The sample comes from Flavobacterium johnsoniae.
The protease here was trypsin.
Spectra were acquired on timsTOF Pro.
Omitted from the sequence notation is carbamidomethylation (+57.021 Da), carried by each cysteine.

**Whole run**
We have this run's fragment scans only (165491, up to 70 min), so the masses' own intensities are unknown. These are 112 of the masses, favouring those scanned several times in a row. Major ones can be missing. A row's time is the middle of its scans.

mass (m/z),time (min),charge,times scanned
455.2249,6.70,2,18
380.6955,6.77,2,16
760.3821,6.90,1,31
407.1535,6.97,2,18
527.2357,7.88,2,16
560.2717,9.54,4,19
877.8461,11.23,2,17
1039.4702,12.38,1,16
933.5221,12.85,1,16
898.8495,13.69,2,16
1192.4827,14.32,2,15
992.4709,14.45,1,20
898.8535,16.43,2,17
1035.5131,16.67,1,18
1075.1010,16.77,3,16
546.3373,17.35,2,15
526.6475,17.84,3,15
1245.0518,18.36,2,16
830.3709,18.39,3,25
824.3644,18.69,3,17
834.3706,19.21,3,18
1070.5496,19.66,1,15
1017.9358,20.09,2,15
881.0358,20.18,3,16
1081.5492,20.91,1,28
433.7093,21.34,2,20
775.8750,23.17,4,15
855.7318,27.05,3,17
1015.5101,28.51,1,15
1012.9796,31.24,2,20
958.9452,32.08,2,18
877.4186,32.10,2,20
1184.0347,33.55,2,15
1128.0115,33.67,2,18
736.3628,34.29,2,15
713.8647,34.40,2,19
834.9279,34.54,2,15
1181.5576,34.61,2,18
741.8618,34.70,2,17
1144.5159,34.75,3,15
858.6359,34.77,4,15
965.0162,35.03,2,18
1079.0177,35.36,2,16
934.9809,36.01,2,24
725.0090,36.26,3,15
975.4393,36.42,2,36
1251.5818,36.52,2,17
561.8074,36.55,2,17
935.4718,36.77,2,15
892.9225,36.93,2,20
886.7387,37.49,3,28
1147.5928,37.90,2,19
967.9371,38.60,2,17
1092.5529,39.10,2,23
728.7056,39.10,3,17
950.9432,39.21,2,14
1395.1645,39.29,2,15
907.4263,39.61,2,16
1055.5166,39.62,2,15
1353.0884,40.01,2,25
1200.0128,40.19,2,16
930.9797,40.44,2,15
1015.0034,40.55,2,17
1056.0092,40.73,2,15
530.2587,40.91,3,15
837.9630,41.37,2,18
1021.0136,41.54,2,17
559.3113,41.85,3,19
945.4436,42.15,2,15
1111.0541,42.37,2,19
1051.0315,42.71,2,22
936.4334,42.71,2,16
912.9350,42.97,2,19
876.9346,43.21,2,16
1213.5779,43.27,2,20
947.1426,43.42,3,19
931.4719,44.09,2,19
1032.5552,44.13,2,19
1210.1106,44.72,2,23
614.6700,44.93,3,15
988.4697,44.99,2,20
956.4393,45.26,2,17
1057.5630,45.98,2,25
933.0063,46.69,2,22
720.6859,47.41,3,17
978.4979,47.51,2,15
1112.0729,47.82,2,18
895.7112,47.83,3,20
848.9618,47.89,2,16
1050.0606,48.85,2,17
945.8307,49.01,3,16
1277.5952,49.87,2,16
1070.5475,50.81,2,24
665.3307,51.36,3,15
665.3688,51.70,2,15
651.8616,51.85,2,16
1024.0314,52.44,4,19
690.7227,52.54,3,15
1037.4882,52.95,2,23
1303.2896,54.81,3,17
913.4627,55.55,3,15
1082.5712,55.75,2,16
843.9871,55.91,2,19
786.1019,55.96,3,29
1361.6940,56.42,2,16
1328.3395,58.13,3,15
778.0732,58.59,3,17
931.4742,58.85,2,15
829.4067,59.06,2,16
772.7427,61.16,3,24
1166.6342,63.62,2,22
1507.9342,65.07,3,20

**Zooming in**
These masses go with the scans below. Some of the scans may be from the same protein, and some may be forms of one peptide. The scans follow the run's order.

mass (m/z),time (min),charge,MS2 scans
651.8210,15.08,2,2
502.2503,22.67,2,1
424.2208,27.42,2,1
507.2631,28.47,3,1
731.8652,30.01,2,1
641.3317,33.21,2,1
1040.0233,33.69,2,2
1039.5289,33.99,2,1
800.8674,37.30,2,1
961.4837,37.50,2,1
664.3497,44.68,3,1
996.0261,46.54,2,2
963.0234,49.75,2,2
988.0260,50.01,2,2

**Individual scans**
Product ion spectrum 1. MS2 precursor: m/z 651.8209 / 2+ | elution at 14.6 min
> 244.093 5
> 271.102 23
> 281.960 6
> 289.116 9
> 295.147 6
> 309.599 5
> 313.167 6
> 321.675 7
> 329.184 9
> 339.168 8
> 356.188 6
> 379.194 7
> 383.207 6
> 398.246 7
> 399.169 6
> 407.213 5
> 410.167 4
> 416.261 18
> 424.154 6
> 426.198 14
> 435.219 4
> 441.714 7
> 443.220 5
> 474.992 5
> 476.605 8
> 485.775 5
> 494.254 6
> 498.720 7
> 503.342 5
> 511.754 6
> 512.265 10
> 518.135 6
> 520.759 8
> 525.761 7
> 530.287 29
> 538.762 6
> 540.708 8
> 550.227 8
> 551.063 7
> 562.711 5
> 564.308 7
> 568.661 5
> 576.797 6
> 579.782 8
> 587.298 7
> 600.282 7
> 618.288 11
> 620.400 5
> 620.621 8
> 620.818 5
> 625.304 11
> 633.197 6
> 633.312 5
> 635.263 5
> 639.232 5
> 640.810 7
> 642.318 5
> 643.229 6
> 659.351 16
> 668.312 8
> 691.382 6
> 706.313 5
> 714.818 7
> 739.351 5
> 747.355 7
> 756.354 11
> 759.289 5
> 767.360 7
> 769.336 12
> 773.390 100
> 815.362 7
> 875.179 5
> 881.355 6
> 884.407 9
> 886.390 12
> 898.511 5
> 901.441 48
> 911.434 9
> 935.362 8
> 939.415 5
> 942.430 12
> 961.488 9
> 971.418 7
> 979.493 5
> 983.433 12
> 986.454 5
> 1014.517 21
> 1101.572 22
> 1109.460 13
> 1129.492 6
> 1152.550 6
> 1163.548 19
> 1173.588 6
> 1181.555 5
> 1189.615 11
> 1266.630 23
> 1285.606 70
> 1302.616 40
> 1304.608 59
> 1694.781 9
Best candidate: NSSLQNENIQR [0.99]
Peak labels:
y6: 773.39
y7: 901.44
b3-H2O: 271.10
y9: 1101.57
y8: 1014.52
y3: 416.26
y5: 659.35
b9-NH3: 983.43
y6-NH3: 756.35
int(SLQ): 329.18
y7-NH3: 884.41
b3: 289.12
y5-NH3: 642.32

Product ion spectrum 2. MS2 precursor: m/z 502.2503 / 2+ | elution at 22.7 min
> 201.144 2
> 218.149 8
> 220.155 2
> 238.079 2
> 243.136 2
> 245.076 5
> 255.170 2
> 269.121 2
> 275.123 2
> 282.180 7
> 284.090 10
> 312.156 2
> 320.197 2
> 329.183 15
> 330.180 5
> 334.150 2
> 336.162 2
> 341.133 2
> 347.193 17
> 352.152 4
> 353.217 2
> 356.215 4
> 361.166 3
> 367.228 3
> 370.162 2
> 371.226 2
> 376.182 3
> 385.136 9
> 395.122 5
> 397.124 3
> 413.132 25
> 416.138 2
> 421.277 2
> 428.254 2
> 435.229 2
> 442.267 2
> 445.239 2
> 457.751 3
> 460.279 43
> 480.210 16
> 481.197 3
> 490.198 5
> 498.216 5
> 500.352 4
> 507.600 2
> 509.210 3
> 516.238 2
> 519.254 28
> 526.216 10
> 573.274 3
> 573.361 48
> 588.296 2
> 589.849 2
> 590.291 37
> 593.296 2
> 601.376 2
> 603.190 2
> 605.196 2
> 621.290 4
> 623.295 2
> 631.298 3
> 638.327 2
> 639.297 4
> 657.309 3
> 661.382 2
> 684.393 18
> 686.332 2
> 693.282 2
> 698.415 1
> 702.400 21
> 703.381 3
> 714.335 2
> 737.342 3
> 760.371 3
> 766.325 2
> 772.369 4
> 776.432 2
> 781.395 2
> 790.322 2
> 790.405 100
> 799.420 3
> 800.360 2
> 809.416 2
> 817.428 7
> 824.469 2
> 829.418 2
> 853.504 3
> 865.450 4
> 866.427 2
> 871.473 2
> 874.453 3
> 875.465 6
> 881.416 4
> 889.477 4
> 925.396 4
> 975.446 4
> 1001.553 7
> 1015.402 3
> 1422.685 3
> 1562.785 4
Best candidate: EGDELLEAK [0.99]
Peak labels:
y5: 573.36
y4: 460.28
b4-H2O: 413.13
y6: 702.40
y6-H2O: 684.39
y3: 347.19
y3-H2O: 329.18
b5-H2O: 526.22
b3-H2O: 284.09
y2: 218.15
y7: 817.43
b6-H2O: 639.30
int(ELL): 356.22
y8: 874.45
b6: 657.31
y7-H2O: 799.42
y4-H2O: 442.27
Probable second peptide in the scan: LVSLASGAER, charge 2, m/z 501.78; its peaks: y5 519.25, y6 590.29, y8 790.41, y9 889.48

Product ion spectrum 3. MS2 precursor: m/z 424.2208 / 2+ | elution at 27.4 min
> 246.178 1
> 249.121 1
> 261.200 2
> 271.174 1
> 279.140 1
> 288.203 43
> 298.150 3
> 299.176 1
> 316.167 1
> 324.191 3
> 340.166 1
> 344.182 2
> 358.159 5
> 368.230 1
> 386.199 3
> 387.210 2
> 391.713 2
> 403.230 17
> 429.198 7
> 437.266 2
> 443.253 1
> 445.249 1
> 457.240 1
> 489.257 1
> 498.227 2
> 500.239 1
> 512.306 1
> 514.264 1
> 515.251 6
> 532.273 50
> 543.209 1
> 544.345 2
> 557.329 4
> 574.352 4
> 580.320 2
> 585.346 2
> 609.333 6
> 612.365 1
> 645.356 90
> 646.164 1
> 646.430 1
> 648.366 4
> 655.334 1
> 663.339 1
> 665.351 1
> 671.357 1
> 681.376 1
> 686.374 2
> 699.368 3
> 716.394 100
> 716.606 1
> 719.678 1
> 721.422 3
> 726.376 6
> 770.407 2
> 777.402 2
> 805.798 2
Best candidate: MAIEDLR [0.99]
Peak labels:
y6: 716.39
y5: 645.36
y4: 532.27
y2: 288.20
y3: 403.23
int(AIED): 429.20
y4-NH3: 515.25
int(IED): 358.16
y3-NH3: 386.20
y6-NH3: 699.37
y2-NH3: 271.17
b3: 316.17
y4-H2O: 514.26

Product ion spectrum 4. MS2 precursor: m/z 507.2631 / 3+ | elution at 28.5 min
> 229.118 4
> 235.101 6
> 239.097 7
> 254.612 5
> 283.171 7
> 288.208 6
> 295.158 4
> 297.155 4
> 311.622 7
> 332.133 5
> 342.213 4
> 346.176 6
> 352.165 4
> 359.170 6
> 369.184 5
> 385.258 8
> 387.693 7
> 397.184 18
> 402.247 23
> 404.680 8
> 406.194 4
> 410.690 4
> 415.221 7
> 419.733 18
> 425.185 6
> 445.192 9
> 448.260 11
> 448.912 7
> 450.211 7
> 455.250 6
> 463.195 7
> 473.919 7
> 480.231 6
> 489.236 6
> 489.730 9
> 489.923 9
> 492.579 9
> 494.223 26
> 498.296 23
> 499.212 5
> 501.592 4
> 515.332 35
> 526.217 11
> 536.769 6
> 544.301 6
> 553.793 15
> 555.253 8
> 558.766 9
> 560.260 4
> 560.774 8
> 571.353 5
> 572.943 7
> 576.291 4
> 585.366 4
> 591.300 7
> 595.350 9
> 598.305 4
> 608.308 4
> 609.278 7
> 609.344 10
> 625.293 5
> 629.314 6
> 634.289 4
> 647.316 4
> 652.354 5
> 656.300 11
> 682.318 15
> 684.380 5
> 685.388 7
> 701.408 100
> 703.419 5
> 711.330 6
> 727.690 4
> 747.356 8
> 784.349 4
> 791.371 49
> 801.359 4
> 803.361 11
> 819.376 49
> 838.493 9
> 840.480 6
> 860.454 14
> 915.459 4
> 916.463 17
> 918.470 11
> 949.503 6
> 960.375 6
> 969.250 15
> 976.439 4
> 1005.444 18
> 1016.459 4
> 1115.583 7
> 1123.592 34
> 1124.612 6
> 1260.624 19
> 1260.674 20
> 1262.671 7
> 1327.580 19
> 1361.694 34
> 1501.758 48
Best candidate: TGTHEVGHWLNLR [0.99]
Peak labels:
y5: 701.41
b8: 819.38
y4: 515.33
y9: 1123.59
y11: 1361.69
b9-H2O++: 494.22
y3: 402.25
y4-NH3: 498.30
y10: 1260.67
b4: 397.18
b9: 1005.44
y6++: 419.73
y9-NH3++: 553.79
b7: 682.32
b5: 526.22
y2: 288.21
b6: 625.29
b5-H2O++: 254.61
y5-NH3: 684.38
b8-H2O: 801.36
p-NH3+++: 501.59
int(EV): 229.12

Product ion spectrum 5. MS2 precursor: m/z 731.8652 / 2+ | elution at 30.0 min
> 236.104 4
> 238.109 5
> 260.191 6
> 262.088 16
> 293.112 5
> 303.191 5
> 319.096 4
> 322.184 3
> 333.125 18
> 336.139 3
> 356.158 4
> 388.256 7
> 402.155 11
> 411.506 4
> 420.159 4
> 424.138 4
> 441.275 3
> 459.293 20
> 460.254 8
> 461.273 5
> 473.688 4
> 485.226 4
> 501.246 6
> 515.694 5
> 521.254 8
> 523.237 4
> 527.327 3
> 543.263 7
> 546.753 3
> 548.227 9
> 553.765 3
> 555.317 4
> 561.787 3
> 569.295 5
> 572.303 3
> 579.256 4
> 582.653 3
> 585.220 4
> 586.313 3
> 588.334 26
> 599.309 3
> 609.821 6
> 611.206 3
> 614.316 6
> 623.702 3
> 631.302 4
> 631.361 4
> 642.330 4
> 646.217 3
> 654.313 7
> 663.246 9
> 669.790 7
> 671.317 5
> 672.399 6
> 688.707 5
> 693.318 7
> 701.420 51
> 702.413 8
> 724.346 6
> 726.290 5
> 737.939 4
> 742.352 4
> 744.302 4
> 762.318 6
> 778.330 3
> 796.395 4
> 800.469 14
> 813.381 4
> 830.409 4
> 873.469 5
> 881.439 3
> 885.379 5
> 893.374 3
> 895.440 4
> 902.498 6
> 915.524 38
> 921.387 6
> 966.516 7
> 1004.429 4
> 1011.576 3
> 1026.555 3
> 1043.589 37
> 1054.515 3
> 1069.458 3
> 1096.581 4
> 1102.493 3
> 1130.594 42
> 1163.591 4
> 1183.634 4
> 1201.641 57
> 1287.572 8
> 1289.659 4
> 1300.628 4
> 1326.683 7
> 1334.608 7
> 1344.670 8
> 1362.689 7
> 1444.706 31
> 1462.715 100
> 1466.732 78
Best candidate: TCASQDVLEAQLK [0.99]
Peak labels:
y11: 1201.64
y6: 701.42
y10: 1130.59
y8: 915.52
y9: 1043.59
y5: 588.33
y4: 459.29
b3: 333.13
b2: 262.09
b6: 663.25
y12-NH3: 1344.67
y3: 388.26
b7: 762.32
y11-H2O: 1183.63
b7-H2O: 744.30
b9: 1004.43
b4: 420.16
y9-NH3: 1026.56
b6-NH3: 646.22

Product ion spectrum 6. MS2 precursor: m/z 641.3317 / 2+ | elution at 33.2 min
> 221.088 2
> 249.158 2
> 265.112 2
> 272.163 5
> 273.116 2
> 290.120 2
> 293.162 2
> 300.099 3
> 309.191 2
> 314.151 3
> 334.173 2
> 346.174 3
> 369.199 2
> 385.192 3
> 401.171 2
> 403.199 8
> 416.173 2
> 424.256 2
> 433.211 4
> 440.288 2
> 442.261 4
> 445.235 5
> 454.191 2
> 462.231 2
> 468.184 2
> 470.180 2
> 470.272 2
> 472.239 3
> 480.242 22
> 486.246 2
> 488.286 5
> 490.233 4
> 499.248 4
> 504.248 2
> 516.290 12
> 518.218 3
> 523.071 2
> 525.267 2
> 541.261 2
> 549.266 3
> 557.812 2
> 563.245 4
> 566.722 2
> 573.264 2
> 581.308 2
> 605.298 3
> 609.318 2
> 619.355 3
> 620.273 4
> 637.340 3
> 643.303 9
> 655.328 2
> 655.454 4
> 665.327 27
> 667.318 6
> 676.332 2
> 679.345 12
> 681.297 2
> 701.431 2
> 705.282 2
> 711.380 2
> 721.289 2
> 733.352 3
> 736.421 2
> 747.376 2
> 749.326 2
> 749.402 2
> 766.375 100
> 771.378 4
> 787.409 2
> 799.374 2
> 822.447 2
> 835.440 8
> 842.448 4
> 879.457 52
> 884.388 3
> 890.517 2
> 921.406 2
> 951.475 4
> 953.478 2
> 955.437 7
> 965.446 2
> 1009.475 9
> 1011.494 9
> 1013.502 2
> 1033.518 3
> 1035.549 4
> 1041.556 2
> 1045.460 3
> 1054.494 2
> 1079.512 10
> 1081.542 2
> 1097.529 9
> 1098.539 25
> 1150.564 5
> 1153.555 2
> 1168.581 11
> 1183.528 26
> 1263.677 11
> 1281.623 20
Best candidate: LASMITGQFEGK [0.99]
Peak labels:
y7: 766.38
y8: 879.46
y6: 665.33
y4: 480.24
b5: 516.29
y11: 1168.58
y10-H2O: 1079.51
y10: 1097.53
b4: 403.20
y11-H2O: 1150.56
b3: 272.16
int(SMIT): 433.21
y10++: 549.27
b4-H2O: 385.19
int(ASM): 290.12
y4-H2O: 462.23

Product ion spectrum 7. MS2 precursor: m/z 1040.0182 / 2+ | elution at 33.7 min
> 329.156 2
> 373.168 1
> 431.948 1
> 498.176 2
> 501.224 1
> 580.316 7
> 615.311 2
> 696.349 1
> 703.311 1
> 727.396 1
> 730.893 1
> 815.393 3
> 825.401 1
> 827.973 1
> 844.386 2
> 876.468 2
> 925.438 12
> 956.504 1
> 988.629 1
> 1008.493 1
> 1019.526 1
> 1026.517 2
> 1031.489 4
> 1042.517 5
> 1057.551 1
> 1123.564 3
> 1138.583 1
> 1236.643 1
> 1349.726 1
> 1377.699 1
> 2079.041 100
Best candidate: NDVADSQILVVTEN[Deamidated]GYGKR [0.85] / other [0.15]
Peak labels:
y8: 925.44
y5: 580.32
p-NH3++: 1031.49
y10: 1123.56
b5-NH3: 498.18
y13-NH3++: 730.89
y12: 1349.73
y11: 1236.64

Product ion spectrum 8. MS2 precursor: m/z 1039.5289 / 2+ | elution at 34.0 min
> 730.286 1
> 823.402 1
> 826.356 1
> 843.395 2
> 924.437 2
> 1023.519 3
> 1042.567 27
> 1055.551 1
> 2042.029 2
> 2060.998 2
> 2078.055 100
Best candidate: NDVADSQILVVTENGYGKR [0.90]
Peak labels:
p: 2078.06
y9: 1023.52
y8: 924.44
b8: 843.40
b10: 1055.55
b8-NH3: 826.36
b7: 730.29
y7: 823.40

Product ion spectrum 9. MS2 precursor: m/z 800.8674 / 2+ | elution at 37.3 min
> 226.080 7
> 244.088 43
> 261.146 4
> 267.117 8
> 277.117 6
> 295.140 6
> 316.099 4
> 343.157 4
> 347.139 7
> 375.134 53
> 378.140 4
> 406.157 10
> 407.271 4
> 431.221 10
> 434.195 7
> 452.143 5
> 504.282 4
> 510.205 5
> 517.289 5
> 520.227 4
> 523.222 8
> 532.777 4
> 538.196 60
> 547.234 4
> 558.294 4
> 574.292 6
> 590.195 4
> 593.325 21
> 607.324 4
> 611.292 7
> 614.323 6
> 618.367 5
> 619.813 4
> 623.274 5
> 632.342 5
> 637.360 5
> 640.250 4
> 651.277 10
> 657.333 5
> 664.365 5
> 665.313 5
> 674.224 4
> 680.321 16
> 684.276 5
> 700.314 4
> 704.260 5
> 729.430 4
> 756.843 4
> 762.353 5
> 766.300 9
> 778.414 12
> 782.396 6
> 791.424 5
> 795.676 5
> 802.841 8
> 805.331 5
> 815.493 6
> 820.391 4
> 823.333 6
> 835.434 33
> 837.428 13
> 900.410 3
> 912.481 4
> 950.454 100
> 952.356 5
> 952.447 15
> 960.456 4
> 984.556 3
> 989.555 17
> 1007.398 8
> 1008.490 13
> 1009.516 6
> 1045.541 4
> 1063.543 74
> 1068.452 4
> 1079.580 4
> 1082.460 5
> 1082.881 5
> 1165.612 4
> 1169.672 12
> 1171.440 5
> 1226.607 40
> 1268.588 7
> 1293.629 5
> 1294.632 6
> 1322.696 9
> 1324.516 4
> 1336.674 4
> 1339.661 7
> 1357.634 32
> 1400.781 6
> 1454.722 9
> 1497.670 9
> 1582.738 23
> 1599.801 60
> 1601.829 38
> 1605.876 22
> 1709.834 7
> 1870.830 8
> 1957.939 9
Best candidate: NEMYIDGNAGEFIK [0.99]
Peak labels:
y9: 950.45
y10: 1063.54
b4: 538.20
b3: 375.13
b2: 244.09
y11: 1226.61
y8: 835.43
y12: 1357.63
y5: 593.33
y7: 778.41
b5: 651.28
b6: 766.30
int(MYID): 523.22
y12-H2O: 1339.66
b2-H2O: 226.08
a3: 347.14
int(EF): 277.12
b7: 823.33
a4: 510.21
y6: 664.37
b7-H2O: 805.33
y3: 407.27
b12-NH3: 1324.52
y10-H2O: 1045.54

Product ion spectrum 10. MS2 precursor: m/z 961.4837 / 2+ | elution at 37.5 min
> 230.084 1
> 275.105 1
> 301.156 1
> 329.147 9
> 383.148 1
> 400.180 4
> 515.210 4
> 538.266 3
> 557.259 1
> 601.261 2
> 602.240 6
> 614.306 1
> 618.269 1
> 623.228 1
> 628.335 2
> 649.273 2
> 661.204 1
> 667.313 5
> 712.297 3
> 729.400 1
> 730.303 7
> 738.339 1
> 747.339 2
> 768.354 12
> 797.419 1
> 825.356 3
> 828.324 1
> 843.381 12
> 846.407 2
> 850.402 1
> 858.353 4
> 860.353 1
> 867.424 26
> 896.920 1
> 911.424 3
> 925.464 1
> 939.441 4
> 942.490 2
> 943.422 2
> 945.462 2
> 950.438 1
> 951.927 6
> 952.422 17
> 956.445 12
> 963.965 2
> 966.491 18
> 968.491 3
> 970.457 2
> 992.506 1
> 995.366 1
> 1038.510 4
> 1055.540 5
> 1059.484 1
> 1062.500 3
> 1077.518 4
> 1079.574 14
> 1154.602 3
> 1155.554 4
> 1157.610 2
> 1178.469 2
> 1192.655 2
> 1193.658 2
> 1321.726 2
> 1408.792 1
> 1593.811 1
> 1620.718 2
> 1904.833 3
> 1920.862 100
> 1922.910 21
Against scan 8, this peptide measures about 156.09 Da lighter. The peaks in common include that scan's b7, b8 and b10. Shifted by that mass: scan 8's y7 to 667.31 (y6 here), y8 to 768.35 (y7 here), y9 to 867.42 (y8 here).
Best candidate: NDVADSQILVVTENGYGK [0.99]
Peak labels:
y8: 867.42
y9: 966.49
y10: 1079.57
y7: 768.35
b8: 843.38
b3: 329.15
b7: 730.30
b6: 602.24
b10: 1055.54
y6: 667.31
b4: 400.18
b10-NH3: 1038.51
b5: 515.21
b9-NH3: 939.44
b7-H2O: 712.30
b11: 1154.60
y5: 538.27
y11 13C: 1193.66
y11: 1192.66
y15: 1593.81
y8-NH3: 850.40
a3: 301.16
y15++: 797.42

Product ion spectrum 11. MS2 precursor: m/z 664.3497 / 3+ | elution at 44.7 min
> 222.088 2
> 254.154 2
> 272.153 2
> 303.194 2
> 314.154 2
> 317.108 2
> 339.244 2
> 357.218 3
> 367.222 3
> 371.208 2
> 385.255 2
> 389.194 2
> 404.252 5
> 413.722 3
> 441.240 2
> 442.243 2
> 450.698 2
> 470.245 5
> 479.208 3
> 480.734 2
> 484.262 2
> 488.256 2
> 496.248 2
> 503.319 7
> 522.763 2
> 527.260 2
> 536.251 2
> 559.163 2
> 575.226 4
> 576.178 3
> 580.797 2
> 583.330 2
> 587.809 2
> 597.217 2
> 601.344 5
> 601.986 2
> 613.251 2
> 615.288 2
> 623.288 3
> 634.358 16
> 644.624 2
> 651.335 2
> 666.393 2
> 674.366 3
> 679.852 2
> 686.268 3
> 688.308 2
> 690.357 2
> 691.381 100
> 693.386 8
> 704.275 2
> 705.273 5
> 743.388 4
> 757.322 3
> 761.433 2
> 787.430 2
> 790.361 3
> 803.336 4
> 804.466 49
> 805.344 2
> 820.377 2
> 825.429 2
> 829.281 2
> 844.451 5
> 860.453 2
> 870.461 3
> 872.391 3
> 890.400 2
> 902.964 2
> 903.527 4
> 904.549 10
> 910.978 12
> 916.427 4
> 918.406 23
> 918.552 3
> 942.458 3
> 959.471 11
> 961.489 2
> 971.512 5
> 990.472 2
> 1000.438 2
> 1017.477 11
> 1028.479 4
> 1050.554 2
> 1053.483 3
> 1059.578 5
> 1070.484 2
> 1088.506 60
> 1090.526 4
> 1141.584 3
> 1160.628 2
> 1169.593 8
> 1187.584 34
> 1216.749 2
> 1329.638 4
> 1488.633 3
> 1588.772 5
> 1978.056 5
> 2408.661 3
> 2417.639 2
Best candidate: GITLKDDTDEVIGMVTVGK [0.99]
Peak labels:
y7: 691.38
b10: 1088.51
y8: 804.47
b11: 1187.58
y6: 634.36
y17++: 910.98
b9: 959.47
y5: 503.32
y15-H2O: 1588.77
y4: 404.25
b8: 844.45
y9: 903.53
b7: 743.39
y7-NH3: 674.37
b8-H2O++: 413.72
b9-NH3: 942.46
b10-NH3++: 536.25
y16++: 860.45
y8-NH3: 787.43
b10-H2O: 1070.48
b3-H2O: 254.15

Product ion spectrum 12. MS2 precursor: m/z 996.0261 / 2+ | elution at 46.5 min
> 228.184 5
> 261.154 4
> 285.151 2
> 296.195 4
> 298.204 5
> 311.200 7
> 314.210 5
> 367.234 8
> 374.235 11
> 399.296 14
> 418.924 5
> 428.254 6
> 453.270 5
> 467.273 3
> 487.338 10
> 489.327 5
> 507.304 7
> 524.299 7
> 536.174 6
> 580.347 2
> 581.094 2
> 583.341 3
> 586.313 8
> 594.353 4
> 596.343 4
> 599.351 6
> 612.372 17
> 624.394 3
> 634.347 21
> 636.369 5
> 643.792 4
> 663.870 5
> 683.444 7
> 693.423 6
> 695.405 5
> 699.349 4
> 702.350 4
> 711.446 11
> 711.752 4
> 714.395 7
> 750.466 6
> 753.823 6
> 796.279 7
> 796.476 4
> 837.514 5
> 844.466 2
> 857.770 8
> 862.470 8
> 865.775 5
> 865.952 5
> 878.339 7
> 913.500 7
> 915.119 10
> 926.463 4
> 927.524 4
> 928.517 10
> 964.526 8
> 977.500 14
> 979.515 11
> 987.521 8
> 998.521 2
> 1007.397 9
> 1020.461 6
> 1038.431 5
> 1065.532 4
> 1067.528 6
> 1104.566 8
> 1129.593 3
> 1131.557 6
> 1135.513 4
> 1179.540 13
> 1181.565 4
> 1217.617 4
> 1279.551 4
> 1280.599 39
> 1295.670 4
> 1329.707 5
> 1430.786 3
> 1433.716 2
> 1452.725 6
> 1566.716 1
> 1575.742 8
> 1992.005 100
Best candidate: LISINAVTDSDDLM[Oxidation]IINK [0.99]
Peak labels:
y11: 1280.60
y5: 634.35
b6: 612.37
y8: 977.50
y10: 1179.54
y3: 374.24
b7: 711.45
y7: 862.47
p-NH3++: 987.52
y8-CH4SO: 913.50
a7: 683.44
b5-NH3: 524.30
b7-H2O: 693.42
int(ISIN): 428.25
b3: 314.21
y2: 261.15
b6-H2O: 594.35
b9: 927.52
b3-H2O: 296.20
b11: 1129.59
y7-H2O: 844.47

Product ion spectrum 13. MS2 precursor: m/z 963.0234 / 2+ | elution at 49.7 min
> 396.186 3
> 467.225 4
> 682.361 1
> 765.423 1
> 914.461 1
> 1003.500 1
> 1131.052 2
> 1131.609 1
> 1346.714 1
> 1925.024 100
Best candidate: AN[Ammonia-loss]GVAAITIKEGDELLEAK [0.35] / other [0.65]
Peak labels:
p: 1925.02
b6: 467.23
b5: 396.19
y9: 1003.50
y10: 1131.61
y14++: 765.42

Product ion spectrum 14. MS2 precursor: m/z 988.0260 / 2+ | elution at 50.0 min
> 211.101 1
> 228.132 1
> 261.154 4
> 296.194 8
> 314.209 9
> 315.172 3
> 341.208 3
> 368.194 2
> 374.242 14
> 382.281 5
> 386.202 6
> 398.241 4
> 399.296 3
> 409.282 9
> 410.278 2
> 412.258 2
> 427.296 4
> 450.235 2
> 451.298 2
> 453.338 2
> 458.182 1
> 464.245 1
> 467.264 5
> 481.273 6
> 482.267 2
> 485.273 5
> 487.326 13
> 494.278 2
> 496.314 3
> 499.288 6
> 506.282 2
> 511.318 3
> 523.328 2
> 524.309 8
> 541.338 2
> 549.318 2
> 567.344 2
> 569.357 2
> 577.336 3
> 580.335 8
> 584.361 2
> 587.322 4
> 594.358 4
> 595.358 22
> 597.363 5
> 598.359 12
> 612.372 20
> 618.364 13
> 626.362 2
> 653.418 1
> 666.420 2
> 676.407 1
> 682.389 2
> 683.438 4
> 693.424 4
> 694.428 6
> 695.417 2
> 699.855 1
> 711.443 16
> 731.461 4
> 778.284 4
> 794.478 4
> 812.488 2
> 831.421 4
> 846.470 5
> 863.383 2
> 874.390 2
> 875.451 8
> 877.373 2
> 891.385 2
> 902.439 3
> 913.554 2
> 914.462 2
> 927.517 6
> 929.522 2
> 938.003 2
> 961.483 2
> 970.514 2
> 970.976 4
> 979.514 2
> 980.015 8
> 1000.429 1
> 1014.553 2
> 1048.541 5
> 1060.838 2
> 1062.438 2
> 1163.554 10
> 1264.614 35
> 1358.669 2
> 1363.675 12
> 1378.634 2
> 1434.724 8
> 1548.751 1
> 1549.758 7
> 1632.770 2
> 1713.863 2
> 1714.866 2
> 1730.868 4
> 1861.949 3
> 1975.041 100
Against scan 12, the neutral mass is about 16.00 Da lighter. Recurring here: that scan's b3, b6, b7, b9, y2 and y3. Moved by the same mass: that scan's y7 to 846.47, y10 to 1163.55, y11 to 1264.61.
Best candidate: LISINAVTDSDDLMIINK [0.99]
Peak labels:
p: 1975.04
y11: 1264.61
b6: 612.37
b7: 711.44
y3: 374.24
y5: 618.36
y4: 487.33
y12: 1363.68
y10: 1163.55
b4-H2O: 409.28
b3: 314.21
b5-NH3: 524.31
y13: 1434.72
b3-H2O: 296.19
int(SINA): 386.20
b9: 927.52
y7: 846.47
y9: 1048.54
b4: 427.30
b8-H2O: 794.48
b6-H2O: 594.36
y2: 261.15
int(INAV): 398.24
y16-H2O: 1730.87
y6: 731.46
b7-H2O: 693.42
y15++: 831.42
y17: 1861.95
a4: 399.30
b5: 541.34
p-NH3++: 979.51
b16: 1714.87
b8: 812.49
b10: 1014.55
b5-H2O: 523.33
y14: 1548.75

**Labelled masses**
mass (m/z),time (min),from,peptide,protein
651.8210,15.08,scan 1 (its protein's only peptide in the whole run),NSSLQNENIQR,AraC family transcriptional regulator (A0A1J7CDF3) (rests on one peptide)
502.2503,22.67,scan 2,EGDELLEAK,gyrA
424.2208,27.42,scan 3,MAIEDLR,gyrA
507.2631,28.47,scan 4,TGTHEVGHWLNLR,Peptidase subfamily M43A (A5FB17)
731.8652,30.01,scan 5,TCASQDVLEAQLK,Peptidase subfamily M43A (A5FB17)
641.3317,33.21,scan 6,LASMITGQFEGK,"Peptidase S41, subfamily S41A unassigned peptidases (A5FNT1)"
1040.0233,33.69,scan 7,NDVADSQILVVTEN[Deamidated]GYGKR,gyrA
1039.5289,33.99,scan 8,NDVADSQILVVTENGYGKR,gyrA
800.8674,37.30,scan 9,NEMYIDGNAGEFIK,"Peptidase S41, subfamily S41A unassigned peptidases (A5FNT1)"
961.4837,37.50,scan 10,NDVADSQILVVTENGYGK,gyrA
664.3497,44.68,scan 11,GITLKDDTDEVIGMVTVGK,gyrA
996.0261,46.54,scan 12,LISINAVTDSDDLM[Oxidation]IINK,gyrA
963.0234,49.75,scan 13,AN[Ammonia-loss]GVAAITIKEGDELLEAK (only a guess),"gyrA, if the peptide is right"
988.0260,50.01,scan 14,LISINAVTDSDDLMIINK,gyrA

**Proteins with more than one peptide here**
- Scans 2, 3, 7, 8, 10, 11, 12 and 14: 6 peptides of DNA gyrase subunit A (gyrA, A5FGR8). These scans cover residues 646-654, 691-728, 762-779 and 786-792 of its 879 residues. Scan 13 may belong here too.
- Scans 4 and 5: 2 peptides of Peptidase subfamily M43A (Fjoh_4597, A5FB17). These scans cover residues 37-49 and 224-236 of its 318 residues.
- Scans 6 and 9: 2 peptides of Peptidase S41, subfamily S41A unassigned peptidases (Fjoh_0093, A5FNT1). These scans cover residues 277-288 and 474-487 of its 490 residues.